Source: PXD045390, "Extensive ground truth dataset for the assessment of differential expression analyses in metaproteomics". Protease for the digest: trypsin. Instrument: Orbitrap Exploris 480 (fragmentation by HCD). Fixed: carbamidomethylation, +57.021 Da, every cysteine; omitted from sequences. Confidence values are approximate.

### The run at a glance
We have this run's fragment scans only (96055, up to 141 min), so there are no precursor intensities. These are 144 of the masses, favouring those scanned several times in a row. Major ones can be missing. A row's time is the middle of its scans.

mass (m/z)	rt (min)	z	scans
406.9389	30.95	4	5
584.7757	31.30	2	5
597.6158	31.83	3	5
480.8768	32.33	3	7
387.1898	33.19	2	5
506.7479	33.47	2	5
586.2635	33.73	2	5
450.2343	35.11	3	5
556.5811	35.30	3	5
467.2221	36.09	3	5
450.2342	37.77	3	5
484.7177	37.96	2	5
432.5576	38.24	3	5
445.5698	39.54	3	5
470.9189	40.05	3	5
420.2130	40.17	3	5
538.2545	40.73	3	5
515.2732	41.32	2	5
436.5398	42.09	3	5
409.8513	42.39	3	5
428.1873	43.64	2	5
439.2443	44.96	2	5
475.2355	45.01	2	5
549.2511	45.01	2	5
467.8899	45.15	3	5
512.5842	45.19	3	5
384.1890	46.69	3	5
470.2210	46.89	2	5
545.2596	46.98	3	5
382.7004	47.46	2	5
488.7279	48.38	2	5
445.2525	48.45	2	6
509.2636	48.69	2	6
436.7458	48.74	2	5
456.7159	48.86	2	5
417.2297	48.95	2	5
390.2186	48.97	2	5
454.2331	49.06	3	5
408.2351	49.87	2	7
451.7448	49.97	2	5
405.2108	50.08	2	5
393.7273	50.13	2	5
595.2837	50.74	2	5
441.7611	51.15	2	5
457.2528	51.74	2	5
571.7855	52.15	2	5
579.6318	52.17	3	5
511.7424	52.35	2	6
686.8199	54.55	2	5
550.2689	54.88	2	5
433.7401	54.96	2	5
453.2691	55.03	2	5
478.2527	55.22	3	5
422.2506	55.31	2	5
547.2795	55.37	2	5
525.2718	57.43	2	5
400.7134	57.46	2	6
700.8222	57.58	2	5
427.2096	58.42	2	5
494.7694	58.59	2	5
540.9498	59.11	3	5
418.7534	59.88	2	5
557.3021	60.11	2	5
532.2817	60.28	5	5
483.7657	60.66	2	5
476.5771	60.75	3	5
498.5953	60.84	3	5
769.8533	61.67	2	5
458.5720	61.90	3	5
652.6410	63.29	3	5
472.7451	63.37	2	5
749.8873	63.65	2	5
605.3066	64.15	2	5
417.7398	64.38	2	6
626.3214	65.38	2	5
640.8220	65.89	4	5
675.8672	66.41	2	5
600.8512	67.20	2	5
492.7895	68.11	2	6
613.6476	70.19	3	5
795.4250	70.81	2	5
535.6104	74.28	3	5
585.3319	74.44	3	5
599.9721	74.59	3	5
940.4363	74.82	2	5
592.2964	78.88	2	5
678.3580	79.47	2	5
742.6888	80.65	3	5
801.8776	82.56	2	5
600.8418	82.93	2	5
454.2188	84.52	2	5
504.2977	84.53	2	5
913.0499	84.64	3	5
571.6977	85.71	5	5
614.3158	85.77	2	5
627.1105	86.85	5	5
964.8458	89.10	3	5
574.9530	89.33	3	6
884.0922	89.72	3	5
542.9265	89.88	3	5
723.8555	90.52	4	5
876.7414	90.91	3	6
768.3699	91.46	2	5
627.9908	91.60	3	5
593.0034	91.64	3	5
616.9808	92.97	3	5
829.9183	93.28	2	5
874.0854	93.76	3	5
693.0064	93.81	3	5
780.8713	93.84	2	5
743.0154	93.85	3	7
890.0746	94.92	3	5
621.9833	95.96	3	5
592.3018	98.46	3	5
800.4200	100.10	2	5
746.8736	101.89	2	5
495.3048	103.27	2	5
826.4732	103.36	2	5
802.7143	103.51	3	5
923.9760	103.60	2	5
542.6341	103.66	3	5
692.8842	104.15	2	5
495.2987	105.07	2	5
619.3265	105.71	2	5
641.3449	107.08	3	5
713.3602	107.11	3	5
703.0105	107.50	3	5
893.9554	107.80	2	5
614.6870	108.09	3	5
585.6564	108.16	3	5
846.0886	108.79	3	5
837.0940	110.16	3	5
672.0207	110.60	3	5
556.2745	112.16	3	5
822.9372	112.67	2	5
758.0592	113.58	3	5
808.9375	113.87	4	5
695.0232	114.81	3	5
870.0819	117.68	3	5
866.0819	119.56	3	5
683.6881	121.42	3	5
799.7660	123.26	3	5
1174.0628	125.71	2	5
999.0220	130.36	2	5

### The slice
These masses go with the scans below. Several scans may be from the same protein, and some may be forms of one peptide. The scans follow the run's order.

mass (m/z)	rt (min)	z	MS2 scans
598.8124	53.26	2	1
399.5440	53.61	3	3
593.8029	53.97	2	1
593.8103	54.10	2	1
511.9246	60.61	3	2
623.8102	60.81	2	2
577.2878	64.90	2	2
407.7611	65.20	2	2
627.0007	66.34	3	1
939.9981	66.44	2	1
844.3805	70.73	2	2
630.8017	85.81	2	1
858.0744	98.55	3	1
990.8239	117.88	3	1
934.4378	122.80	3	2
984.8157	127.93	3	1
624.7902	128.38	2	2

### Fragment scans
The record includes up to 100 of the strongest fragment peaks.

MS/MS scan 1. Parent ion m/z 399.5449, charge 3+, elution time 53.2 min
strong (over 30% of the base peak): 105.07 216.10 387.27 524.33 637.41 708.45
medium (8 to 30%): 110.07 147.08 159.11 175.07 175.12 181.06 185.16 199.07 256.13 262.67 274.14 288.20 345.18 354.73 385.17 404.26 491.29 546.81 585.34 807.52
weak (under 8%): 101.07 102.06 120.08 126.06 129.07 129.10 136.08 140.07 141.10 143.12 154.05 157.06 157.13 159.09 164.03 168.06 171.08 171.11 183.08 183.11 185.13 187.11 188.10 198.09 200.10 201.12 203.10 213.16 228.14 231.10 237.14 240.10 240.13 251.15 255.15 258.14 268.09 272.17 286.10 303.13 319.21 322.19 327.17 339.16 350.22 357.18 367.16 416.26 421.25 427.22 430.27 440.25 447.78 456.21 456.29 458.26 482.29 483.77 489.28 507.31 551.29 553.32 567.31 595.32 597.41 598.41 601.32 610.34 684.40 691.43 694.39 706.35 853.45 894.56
Peptide call: TEIGWGHQIR
Match confidence: 0.90
Source protein: Peptide chain release factor 2 (prfB, A0A8G2IZ92, Rhizobium leguminosarum)
Ions assigned:
101.07,Imm-Q
102.06,Imm-E
110.07,Imm-H
159.09,Imm-W
175.12,y1+
203.10,a2+
231.10,b2+
288.20,y2+
416.26,y3+
427.22,y7++
483.77,y8++
553.32,y4+
610.34,y5+
853.45,y7+
Another precursor seems to contribute: SQSSVALHVLR [z=3] - b2+ 216.10, b3+ 303.13, y3+ 387.27, y4+ 524.33, y5+ 637.41, y6+ 708.45, y7+ 807.52

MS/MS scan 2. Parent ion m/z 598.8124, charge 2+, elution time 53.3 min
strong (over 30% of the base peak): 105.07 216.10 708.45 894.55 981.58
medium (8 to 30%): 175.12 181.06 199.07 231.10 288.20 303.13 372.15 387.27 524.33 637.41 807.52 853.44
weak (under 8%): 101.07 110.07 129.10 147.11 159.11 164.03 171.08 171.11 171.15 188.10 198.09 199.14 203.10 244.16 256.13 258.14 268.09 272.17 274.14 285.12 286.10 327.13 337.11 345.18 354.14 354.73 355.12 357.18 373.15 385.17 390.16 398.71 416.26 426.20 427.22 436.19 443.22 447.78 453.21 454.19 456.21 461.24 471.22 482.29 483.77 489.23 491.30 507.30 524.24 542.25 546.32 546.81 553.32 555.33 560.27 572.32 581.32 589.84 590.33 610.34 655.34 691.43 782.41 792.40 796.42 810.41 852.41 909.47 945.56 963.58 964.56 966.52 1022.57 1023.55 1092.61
Same neutral mass as scan 1, at another charge and at about the same time. The peaks in common include that scan's y1+, y2+, y3+, y4+, y5+, y7+, y7++ and y8++.
Peptide call: TEIGWGHQIR
Match confidence: 0.90
Source protein: Peptide chain release factor 2 (prfB, A0A8G2IZ92, Rhizobium leguminosarum)
Ions assigned:
101.07,Imm-Q
110.07,Imm-H
175.12,y1+
203.10,a2+
231.10,b2+
288.20,y2+
398.71,y6++
416.26,y3+
427.22,y7++
483.77,y8++
553.32,y4+
610.34,y5+
796.42,y6+
853.44,y7+
966.52,y8+
Another precursor seems to contribute: SQSSVALHVLR [z=2] - b2+ 216.10, b3+ 303.13, y3+ 387.27, b4+ 390.16, b5+ 489.23, y4+ 524.33, y5+ 637.41, y6+ 708.45, y7+ 807.52, b8+ 810.41, y8+ 894.55, y9+ 981.58, b10+ 1022.57

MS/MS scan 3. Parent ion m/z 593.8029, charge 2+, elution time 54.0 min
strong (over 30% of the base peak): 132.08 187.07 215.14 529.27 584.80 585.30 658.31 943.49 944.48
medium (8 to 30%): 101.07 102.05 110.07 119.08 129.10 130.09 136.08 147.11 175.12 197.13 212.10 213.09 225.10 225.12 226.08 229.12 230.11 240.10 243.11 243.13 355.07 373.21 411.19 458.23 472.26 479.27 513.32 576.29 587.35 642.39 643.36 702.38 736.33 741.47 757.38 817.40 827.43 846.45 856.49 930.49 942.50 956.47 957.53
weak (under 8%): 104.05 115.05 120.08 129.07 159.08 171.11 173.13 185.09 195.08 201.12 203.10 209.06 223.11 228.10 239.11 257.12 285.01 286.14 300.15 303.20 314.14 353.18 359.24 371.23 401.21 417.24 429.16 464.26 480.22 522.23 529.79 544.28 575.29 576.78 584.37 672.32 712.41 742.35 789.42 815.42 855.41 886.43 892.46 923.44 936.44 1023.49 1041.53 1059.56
Peptide call: QQLDDGINGVK
Match confidence: 0.90
Source protein: Peptide chain release factor 2 (prfB, A0A8G2IZ92, Rhizobium leguminosarum)
Ions assigned:
101.07,a1+
129.10,y1-H2O+
130.09,y1-NH3+
147.11,y1+
239.11,b2-H2O+
240.10,b2-NH3+
257.12,b2+
303.20,y3+
353.18,b3-NH3+
417.24,y4+
584.80,precursor-H2O++
585.30,precursor-H2O++ M+1
587.35,y6+
702.38,y7+
817.40,y8+
930.49,y9+
1041.53,y10-NH3+
Another precursor seems to contribute: ELGEVEAGPER [z=2] - y1+ 175.12, b2+ 243.13, b3+ 300.15, y3+ 401.21, y4+ 458.23, y5+ 529.27, y6+ 658.31, y7+ 757.38, y8+ 886.43

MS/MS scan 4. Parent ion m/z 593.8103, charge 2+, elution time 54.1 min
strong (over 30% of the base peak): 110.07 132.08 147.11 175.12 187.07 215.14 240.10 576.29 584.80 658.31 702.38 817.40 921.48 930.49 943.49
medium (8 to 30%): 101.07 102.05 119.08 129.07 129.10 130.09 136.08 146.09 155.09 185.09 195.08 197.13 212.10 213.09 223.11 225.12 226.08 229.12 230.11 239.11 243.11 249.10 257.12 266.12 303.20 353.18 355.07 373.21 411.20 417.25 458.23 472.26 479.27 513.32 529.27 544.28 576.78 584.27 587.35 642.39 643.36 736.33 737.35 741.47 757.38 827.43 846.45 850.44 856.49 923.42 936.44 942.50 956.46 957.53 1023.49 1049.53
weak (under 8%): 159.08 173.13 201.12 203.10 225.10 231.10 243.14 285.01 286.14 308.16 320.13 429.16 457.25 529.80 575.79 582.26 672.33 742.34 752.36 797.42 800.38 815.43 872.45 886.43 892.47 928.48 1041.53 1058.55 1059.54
The same precursor as scan 3 and at about the same time. Recurring here: that scan's b2+, y1+, y3+, y4+, y6+, y7+, y8+ and y9+.
Peptide call: QQLDDGINGVK
Match confidence: 0.99
Source protein: Peptide chain release factor 2 (prfB, A0A8G2IZ92, Rhizobium leguminosarum)
Ions assigned:
101.07,a1+
129.10,y1-H2O+
130.09,y1-NH3+
147.11,y1+
239.11,b2-H2O+
240.10,b2-NH3+
257.12,b2+
286.14,int DGI
303.20,y3+
353.18,b3-NH3+
417.25,y4+
582.26,b5-H2O+
584.80,precursor-H2O++
587.35,y6+
702.38,y7+
752.36,b7-H2O+
800.38,y8-NH3+
817.40,y8+
923.42,b9-H2O+
930.49,y9+
1058.55,y10+
Another precursor seems to contribute: ELGEVEAGPER [z=2] - y1+ 175.12, b2+ 243.14, y4+ 458.23, y5+ 529.27, y6+ 658.31, y7+ 757.38, y8+ 886.43

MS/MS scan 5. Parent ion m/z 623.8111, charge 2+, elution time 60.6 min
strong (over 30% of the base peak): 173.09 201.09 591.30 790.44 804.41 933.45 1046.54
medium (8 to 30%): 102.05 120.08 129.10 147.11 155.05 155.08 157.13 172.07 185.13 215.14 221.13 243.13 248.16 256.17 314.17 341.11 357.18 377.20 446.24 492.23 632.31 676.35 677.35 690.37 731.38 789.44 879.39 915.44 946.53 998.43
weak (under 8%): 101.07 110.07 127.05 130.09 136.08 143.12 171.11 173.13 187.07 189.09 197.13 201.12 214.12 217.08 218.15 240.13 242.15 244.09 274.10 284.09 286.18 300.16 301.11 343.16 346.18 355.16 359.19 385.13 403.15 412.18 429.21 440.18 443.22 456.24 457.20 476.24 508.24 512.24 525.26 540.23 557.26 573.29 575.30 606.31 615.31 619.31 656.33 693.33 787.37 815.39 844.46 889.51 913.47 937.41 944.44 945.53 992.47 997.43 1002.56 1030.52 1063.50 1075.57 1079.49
Peptide call: AEIENVVDETK
Match confidence: 0.99
Source protein: Peptide chain release factor 2 (prfB, A0A8G2IZ92, Rhizobium leguminosarum)
Ions assigned:
102.05,Imm-E
129.10,y1-H2O+
130.09,y1-NH3+
147.11,y1+
173.09,a2+
201.09,b2+
214.12,int NV
215.14,int EI-CO
243.13,int EI
244.09,int EN
248.16,y2+
286.18,a3+
314.17,b3+
343.16,int ENV
357.18,int IEN
359.19,y3-H2O+
377.20,y3+
443.22,b4+
456.24,int IENV
492.23,y4+
540.23,b5-NH3+
557.26,b5+
573.29,y5-H2O+
591.30,y5+
656.33,b6+
690.37,y6+
804.41,y7+
915.44,y8-H2O+
933.45,y8+
1046.54,y9+

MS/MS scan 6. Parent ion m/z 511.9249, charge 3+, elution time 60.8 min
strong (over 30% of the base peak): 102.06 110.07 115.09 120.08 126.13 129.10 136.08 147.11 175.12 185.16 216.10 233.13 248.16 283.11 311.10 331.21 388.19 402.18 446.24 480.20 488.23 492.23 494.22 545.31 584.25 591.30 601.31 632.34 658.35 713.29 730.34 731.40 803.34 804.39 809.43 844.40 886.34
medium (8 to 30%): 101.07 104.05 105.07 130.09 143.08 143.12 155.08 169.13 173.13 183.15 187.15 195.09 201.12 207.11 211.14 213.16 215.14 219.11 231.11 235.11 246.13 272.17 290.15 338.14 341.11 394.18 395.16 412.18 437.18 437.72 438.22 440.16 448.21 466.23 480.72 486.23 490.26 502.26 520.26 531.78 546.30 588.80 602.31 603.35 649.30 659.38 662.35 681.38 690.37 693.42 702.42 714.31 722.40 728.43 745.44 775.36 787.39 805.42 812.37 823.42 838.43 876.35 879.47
Against scan 5, the neutral mass is about 287.15 Da heavier. Recurring here: that scan's y1+, y2+, y4+, y5+ and y6+. Moved by the same mass: that scan's b2+ to 488.23 (b4+ here), b3+ to 601.31 (b5+ here), b5+ to 844.40 (b7+ here).
Peptide call: MRAEIENVVDETK
Match confidence: 0.95
Source protein: Peptide chain release factor 2 (prfB, A0A8G2IZ92, Rhizobium leguminosarum)
Ions assigned:
102.06,Imm-E
104.05,Imm-M
129.10,y1-H2O+
130.09,y1-NH3+
147.11,y1+
248.16,y2+
488.23,b4+
492.23,y4+
591.30,y5+
601.31,b5+
690.37,y6+
787.39,y7-NH3+
844.40,b7+
Another precursor seems to contribute: M[+15.9949]YEFM[+15.9949]DR [z=2] - y1+ 175.12, y2+ 290.15, b2+ 311.10, y3+ 437.18, y4+ 584.25, y5+ 713.29, y6+ 876.35

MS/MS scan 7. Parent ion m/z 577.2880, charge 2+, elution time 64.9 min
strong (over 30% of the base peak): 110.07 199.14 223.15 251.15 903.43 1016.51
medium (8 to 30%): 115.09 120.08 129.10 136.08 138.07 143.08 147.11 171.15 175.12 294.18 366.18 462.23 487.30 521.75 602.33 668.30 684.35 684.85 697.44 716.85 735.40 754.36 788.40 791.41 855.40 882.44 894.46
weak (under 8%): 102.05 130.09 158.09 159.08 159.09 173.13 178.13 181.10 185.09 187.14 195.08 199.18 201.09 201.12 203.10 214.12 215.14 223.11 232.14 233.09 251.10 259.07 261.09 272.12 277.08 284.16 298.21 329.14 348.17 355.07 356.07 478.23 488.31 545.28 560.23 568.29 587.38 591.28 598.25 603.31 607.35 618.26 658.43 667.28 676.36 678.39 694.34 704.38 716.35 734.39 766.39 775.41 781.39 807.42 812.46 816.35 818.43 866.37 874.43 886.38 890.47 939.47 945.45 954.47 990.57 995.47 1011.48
Peptide call: HLDWDQAIR
Match confidence: 0.99
Source protein: Peptide chain release factor 2 (prfB, A0A8G2IZ92, Rhizobium leguminosarum)
Ions assigned:
110.07,Imm-H
158.09,y1-NH3+
159.09,Imm-W
175.12,y1+
223.15,a2+
251.15,b2+
348.17,b3-H2O+
366.18,b3+
487.30,y4+
568.29,precursor-H2O++
602.33,y5+
667.28,b5+
788.40,y6+
866.37,b7+
903.43,y7+
1016.51,y8+
Another precursor seems to contribute: AAEM[+15.9949]GAEAIFK [z=2] - b2+ 143.08, y1+ 147.11, b3+ 272.12, y2+ 294.18, y5+ 607.35, y7+ 735.40, y8+ 882.44, y9+ 1011.48

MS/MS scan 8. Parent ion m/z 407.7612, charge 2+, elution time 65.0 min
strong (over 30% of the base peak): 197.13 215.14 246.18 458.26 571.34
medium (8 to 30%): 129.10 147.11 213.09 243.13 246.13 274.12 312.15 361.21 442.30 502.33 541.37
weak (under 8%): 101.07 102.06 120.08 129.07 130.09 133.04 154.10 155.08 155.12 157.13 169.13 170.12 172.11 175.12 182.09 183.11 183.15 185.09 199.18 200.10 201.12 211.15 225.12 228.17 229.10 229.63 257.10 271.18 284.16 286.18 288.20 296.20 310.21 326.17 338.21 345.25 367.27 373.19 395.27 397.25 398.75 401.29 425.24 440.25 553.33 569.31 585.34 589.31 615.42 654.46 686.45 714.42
Peptide call: QAITLLR
Match confidence: 0.90
Source protein: Peptide chain release factor 2 (prfB, A0A8G2IZ92, Rhizobium leguminosarum)
Ions assigned:
101.07,a1+
172.11,a2+
175.12,y1+
182.09,b2-H2O+
200.10,b2+
271.18,y2-NH3+
288.20,y2+
398.75,precursor-H2O++
401.29,y3+
502.33,y4+
615.42,y5+
686.45,y6+

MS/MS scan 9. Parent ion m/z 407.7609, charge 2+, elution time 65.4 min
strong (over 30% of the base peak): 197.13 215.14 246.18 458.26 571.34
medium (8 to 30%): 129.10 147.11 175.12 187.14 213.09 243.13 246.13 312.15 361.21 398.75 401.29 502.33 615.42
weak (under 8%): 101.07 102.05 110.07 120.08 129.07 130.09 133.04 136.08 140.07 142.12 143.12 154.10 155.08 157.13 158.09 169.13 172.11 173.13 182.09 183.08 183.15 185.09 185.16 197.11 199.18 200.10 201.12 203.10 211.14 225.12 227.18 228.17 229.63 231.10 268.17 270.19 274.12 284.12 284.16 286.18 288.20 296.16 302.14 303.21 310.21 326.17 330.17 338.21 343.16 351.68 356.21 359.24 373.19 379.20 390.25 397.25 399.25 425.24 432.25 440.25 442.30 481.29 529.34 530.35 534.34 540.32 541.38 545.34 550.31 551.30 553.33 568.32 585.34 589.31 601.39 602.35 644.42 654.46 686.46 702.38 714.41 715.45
Same precursor as scan 8 and at about the same time. Shared peaks include that scan's b2+, y1+, y2+, y3+, y4+, y5+ and y6+.
Peptide call: QAITLLR
Match confidence: 0.98
Source protein: Peptide chain release factor 2 (prfB, A0A8G2IZ92, Rhizobium leguminosarum)
Ions assigned:
101.07,a1+
158.09,y1-NH3+
172.11,a2+
175.12,y1+
182.09,b2-H2O+
183.08,b2-NH3+
200.10,b2+
270.19,y2-H2O+
288.20,y2+
296.16,b3-NH3+
398.75,precursor-H2O++
399.25,precursor-NH3++
401.29,y3+
502.33,y4+
615.42,y5+
686.46,y6+
Another precursor seems to contribute: EILPDVK [z=2] - y1+ 147.11, b2+ 243.13, y2+ 246.18, b3+ 356.21, y3+ 361.21, y4+ 458.26, y5+ 571.34

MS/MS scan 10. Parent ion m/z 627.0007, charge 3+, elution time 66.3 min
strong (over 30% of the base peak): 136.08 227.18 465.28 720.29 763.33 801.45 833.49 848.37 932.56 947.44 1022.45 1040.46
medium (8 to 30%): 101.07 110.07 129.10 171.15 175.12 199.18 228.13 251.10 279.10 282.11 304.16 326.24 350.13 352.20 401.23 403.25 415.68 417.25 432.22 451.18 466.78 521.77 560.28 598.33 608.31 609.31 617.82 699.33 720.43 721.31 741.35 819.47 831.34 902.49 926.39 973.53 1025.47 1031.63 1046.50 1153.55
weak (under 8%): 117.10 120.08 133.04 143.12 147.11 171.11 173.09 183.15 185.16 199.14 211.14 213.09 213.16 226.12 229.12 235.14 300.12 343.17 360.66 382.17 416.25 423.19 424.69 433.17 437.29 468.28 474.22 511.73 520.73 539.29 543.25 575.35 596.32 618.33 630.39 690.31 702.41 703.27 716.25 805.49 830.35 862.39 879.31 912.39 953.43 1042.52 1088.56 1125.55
Peptide call: ITHIPTGIVVQCQQER
Match confidence: 0.99
Source protein: Peptide chain release factor 2 (prfB, A0A8G2IZ92, Rhizobium leguminosarum)
Ions assigned:
101.07,Imm-Q
110.07,Imm-H
133.04,Imm-C(cam)
175.12,y1+
304.16,y2+
352.20,b3+
360.66,y5++
415.68,y6-H2O++
417.25,b8++
424.69,y6++
432.22,y3+
465.28,b4+
466.78,b9++
468.28,int PTGIV
474.22,y7++
543.25,y4-NH3+
560.28,y4+
805.49,a8+
830.35,y6-H2O+
831.34,y6-NH3+
833.49,b8+
848.37,y6+
932.56,b9+
947.44,y7+
1031.63,b10+
1046.50,y8+
Another precursor seems to contribute: YDATPESLTVR [z=2] - b2+ 279.10, b3+ 350.13, b4+ 451.18, y5+ 575.35, y7+ 801.45, y8+ 902.49, y9+ 973.53, y10+ 1088.56

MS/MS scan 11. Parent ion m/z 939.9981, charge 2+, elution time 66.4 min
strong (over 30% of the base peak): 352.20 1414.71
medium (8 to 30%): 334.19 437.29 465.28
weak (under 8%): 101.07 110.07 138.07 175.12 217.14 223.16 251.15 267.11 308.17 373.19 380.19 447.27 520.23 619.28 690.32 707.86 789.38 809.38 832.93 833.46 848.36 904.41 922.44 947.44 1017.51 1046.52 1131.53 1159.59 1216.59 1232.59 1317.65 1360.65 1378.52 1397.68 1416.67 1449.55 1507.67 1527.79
Same neutral mass as scan 10, at another charge and at about the same time. Recurring here: scan 10's b3+, b4+, y1+, y6+ and y7+.
Peptide call: ITHIPTGIVVQCQQER
Match confidence: 0.99
Source protein: Peptide chain release factor 2 (prfB, A0A8G2IZ92, Rhizobium leguminosarum)
Ions assigned:
101.07,Imm-Q
110.07,Imm-H
175.12,y1+
223.16,int HI-CO
251.15,int HI
334.19,b3-H2O+
352.20,b3+
437.29,a4+
447.27,b4-H2O+
465.28,b4+
707.86,y12++
832.93,y14++
848.36,y6+
947.44,y7+
1159.59,y9+
1216.59,y10+
1317.65,y11+
1397.68,y12-NH3+
1414.71,y12+
1527.79,y13+

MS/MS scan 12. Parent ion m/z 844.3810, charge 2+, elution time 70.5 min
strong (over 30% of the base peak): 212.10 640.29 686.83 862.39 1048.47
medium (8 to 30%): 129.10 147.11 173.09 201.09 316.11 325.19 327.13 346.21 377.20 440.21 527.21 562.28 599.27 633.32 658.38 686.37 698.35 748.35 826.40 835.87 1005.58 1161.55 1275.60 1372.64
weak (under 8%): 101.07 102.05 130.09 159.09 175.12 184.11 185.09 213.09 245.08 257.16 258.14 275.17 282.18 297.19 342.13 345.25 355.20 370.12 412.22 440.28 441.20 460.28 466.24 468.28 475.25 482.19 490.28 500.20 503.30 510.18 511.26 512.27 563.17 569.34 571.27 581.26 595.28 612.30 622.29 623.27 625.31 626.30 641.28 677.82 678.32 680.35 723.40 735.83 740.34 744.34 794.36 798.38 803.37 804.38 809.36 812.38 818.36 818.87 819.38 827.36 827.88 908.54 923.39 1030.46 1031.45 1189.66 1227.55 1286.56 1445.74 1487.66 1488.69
Peptide call: AEDPNLWNDASEAQK
Match confidence: 0.99
Source protein: Peptide chain release factor 2 (prfB, A0A8G2IZ92, Rhizobium leguminosarum)
Ions assigned:
101.07,Imm-Q
102.05,Imm-E
129.10,y1-H2O+
130.09,y1-NH3+
147.11,y1+
159.09,Imm-W
173.09,a2+
184.11,int PN-CO
185.09,int DP-CO
201.09,b2+
212.10,int PN
213.09,int DP
245.08,int ED
257.16,y2-H2O+
258.14,y2-NH3+
275.17,y2+
316.11,b3+
325.19,int PNL
327.13,int DPN
342.13,int EDP
346.21,y3+
440.21,int DPNL
475.25,y4+
510.18,b5-NH3+
527.21,b5+
562.28,y5+
612.30,a6+
622.29,b6-H2O+
623.27,b6-NH3+
625.31,int PNLWN
633.32,y6+
640.29,b6+
677.82,y12-H2O++
678.32,y12-NH3++
686.83,y12++
735.83,y13-NH3++
740.34,int PNLWND
744.34,y13++
748.35,y7+
835.87,precursor-NH3++
862.39,y8+
923.39,b8-NH3+
1030.46,y9-H2O+
1048.47,y9+
1161.55,y10+
1275.60,y11+
1372.64,y12+
1487.66,y13+

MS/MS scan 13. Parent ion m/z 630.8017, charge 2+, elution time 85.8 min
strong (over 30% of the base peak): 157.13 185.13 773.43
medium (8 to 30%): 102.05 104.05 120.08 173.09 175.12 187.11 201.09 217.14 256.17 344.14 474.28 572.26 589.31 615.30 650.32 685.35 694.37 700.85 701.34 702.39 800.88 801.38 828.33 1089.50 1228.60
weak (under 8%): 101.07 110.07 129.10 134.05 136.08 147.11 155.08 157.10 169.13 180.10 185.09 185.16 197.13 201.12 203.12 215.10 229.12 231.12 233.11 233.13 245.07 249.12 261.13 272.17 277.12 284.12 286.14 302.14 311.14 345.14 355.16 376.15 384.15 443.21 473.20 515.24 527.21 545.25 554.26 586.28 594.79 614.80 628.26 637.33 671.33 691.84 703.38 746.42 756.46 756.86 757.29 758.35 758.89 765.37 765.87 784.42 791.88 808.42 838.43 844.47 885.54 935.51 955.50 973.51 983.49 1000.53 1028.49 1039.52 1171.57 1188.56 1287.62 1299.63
Peptide call: ISGAADAVVEDVD
Match confidence: 0.90
Source protein: Peptide chain release factor 2 (prfB, A0A8G2IZ92, Rhizobium leguminosarum)
Ions assigned:
102.05,Imm-E
134.05,y1+
201.12,b2+
215.10,y2-H2O+
233.11,y2+
515.24,b6+
586.28,b7+
685.35,b8+
784.42,b9+
1028.49,b11+
Another precursor seems to contribute: M[+15.9949]LDPMVVGEEHYEVAR [z=3] - y1+ 175.12, b2+ 261.13, y5+ 637.33, y9+ 1089.50, y10+ 1188.56, y11+ 1287.62

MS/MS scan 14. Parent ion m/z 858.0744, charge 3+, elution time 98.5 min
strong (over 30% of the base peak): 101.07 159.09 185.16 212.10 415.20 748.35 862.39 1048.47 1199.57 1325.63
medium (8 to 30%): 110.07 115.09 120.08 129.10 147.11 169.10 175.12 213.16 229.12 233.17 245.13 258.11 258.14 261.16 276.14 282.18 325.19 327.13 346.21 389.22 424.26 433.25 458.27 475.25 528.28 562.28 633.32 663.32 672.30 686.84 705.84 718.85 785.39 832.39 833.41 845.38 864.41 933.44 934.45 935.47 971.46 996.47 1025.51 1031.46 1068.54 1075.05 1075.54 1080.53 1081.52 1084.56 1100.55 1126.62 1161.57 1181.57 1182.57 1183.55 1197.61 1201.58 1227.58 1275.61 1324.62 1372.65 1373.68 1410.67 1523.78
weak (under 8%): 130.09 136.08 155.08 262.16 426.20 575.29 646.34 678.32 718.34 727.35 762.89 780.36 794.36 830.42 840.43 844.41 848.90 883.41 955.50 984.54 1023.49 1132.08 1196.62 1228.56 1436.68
Peptide call: LDWLNNKAEDPNLWNDASEAQK as its M+1 isotope
Match confidence: 0.99
Source protein: Peptide chain release factor 2 (prfB, A0A8G2IZ92, Rhizobium leguminosarum)
Ions assigned:
101.07,Imm-Q
129.10,y1-H2O+
130.09,y1-NH3+
147.11,y1+
159.09,Imm-W
212.10,int PN
229.12,b2+
258.14,y2-NH3+
325.19,int PNL
327.13,int DPN
346.21,y3+
415.20,b3+
475.25,y4+
528.28,b4+
562.28,y5+
633.32,y6+
678.32,y12-NH3++
686.84,y12++
705.84,b12++
748.35,y7+
845.38,y8-NH3+
862.39,y8+
955.50,b8+
996.47,b17-H2O++
1031.46,y9-NH3+
1048.47,y9+
1084.56,b9+
1161.57,y10+
1181.57,b10-H2O+
1182.57,b10-H2O+ M+1
1199.57,b10+
1275.61,y11+
1372.65,y12+
1410.67,b12+

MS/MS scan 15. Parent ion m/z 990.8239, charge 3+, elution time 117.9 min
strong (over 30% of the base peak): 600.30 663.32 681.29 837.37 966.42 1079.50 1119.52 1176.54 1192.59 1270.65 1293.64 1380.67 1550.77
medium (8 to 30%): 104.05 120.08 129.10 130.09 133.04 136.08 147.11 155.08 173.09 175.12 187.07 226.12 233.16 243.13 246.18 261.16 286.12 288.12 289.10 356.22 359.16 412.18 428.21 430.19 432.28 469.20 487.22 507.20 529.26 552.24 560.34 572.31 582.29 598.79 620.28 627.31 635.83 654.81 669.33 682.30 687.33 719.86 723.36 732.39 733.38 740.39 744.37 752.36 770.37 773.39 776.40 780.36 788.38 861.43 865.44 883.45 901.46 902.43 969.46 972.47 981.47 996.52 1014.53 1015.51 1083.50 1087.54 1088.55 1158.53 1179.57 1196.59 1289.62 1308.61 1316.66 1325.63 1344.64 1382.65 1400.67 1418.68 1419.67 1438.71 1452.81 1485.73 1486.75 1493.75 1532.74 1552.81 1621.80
Peptide call: QLEQQLNDNIELIELGEEEGDQSVVK as its M+1 isotope
Match confidence: 0.99
Source protein: Peptide chain release factor 2 (prfB, A0A8G2IZ92, Rhizobium leguminosarum)
Ions assigned:
129.10,y1-H2O+
130.09,y1-NH3+
147.11,y1+
246.18,y2+
356.22,int IEL
430.19,int DQSV
432.28,y4+
560.34,y5+
627.31,b5+
723.36,b6-NH3+
732.39,y7+
740.39,b6+
861.43,y8+
969.46,b8+
972.47,y9-H2O+
1083.50,b9+
1119.52,y10+
1158.53,y11-H2O+
1176.54,y11+
1179.57,b10-NH3+
1196.59,b10+
1289.62,y12+
1308.61,b11-NH3+
1325.63,b11+
1400.67,y13-H2O+
1418.68,y13+
1438.71,b12+

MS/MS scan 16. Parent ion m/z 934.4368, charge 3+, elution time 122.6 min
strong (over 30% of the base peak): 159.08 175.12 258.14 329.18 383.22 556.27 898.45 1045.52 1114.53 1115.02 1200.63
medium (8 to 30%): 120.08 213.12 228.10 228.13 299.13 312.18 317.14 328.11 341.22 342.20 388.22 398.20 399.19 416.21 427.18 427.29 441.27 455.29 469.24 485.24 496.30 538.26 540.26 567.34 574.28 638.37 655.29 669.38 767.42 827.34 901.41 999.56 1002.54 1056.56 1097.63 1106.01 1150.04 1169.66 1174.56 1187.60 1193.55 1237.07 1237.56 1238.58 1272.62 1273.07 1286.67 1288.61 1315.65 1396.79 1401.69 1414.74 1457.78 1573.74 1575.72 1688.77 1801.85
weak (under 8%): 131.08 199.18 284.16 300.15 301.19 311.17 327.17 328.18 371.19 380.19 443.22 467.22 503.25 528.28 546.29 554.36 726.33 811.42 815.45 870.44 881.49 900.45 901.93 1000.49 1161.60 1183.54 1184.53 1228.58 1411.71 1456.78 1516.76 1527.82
Peptide call: TGVASSAPDDVLDGDLNEFMEAALAHR
Match confidence: 0.99
Source protein: Peptide chain release factor 2 (prfB, A0A8G2IZ92, Rhizobium leguminosarum)
Ions assigned:
120.08,Imm-F
131.08,a2+
159.08,b2+
175.12,y1+
228.13,int LN
258.14,b3+
301.19,a4+
311.17,b4-H2O+
312.18,y2+
317.14,int ASSA
328.11,int PDD
328.18,int DVL
329.18,b4+
383.22,y3+
388.22,a5+
398.20,b5-H2O+
416.21,b5+
427.18,int PDDV
443.22,int DDVL
485.24,b6-H2O+
496.30,y4+
503.25,b6+
540.26,int PDDVL
546.29,a7+
556.27,b7-H2O+
567.34,y5+
574.28,b7+
638.37,y6+
655.29,int PDDVLD
767.42,y7+
898.45,y8+
1045.52,y9+
1106.01,y20-NH3++
1114.53,y20++
1115.02,y20++ M+1
1150.04,y21++
1174.56,y10+
1193.55,y22++
1228.58,b13+
1237.07,y23++
1288.61,y11+
1401.69,y12+
1573.74,y14+
1688.77,y15+
1801.85,y16+
Another precursor seems to contribute: LLDIVDPTPQTVDALMK [z=2] - b3+ 342.20, b4+ 455.29, b5+ 554.36, b6+ 669.38, y11+ 1200.63, y12+ 1315.65

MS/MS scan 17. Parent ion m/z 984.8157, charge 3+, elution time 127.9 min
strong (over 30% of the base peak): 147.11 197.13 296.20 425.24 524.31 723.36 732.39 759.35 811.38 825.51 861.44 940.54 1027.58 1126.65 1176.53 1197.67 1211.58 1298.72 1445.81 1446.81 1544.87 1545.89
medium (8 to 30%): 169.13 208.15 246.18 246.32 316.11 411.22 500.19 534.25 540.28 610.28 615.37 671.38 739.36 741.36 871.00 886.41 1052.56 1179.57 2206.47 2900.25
Peptide call: [-17.0265]-QLEQQLNDNIELIELGEEEGDQSVVK
Match confidence: 0.90
Source protein: Peptide chain release factor 2 (prfB, A0A8G2IZ92, Rhizobium leguminosarum)
Ions assigned:
147.11,y1+
197.13,a2+
246.18,y2+
610.28,b5+
723.36,b6+
732.39,y7+
861.44,y8+
1176.53,y11+
1179.57,b10+
Another precursor seems to contribute: DIPVVFTAVSDPLGAQLVK [z=2] - b4+ 425.24, b5+ 524.31, b6+ 671.38, y10+ 1027.58, y11+ 1126.65, y13+ 1298.72, y14+ 1445.81, y15+ 1544.87

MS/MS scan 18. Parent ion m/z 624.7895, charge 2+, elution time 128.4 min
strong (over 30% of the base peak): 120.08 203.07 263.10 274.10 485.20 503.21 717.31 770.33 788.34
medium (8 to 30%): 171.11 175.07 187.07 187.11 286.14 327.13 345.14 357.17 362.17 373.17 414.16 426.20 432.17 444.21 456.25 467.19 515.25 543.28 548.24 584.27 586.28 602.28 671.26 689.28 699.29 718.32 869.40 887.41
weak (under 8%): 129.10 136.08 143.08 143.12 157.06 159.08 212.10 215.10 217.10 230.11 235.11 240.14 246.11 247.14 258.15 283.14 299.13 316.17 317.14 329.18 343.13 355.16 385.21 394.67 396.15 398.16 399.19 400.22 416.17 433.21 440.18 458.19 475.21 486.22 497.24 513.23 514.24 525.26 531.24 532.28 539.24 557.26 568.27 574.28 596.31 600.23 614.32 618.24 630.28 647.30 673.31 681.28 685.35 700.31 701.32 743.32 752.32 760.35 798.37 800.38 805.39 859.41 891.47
Peptide call: ISGAADAVVDDVD as its M+2 isotope
Match confidence: 0.60
Source protein: a variant or close relative of Peptide chain release factor 2 (prfB, A0A8G2IZ92, Rhizobium leguminosarum), if the peptide is right
Ions assigned:
215.10,y2-H2O+
240.14,b3-H2O+
258.15,b3+
329.18,b4+
400.22,b5+
497.24,b6-H2O+
515.25,b6+
568.27,b7-H2O+
586.28,b7+
685.35,b8+

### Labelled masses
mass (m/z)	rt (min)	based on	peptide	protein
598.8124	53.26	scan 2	TEIGWGHQIR	prfB
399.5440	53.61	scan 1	TEIGWGHQIR	prfB
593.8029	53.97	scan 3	QQLDDGINGVK	prfB
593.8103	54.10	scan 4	QQLDDGINGVK	prfB
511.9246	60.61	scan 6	MRAEIENVVDETK	prfB
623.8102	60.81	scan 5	AEIENVVDETK	prfB
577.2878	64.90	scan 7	HLDWDQAIR	prfB
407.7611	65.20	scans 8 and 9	QAITLLR	prfB
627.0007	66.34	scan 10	ITHIPTGIVVQCQQER	prfB
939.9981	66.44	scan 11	ITHIPTGIVVQCQQER	prfB
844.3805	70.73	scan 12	AEDPNLWNDASEAQK	prfB
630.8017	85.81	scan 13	ISGAADAVVEDVD	prfB
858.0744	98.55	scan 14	LDWLNNKAEDPNLWNDASEAQK as its M+1 isotope	prfB
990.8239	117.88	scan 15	QLEQQLNDNIELIELGEEEGDQSVVK as its M+1 isotope	prfB
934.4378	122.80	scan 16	TGVASSAPDDVLDGDLNEFMEAALAHR	prfB
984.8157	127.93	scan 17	[-17.0265]-QLEQQLNDNIELIELGEEEGDQSVVK	prfB
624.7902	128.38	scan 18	ISGAADAVVDDVD as its M+2 isotope (uncertain)	a variant or close relative of prfB, if the peptide is right

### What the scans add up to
- Scans 1, 2, 3, 4, 5, 6, 7, 8, 9, 10, 11, 12, 13, 14, 15, 16 and 17: 12 peptides of Peptide chain release factor 2 (prfB, A0A8G2IZ92, Rhizobium leguminosarum). These scans cover residues 1-20, 22-30, 32-53, 59-95, 261-276, 313-322 and 337-376 of its 376 residues. Scan 18 may belong here too.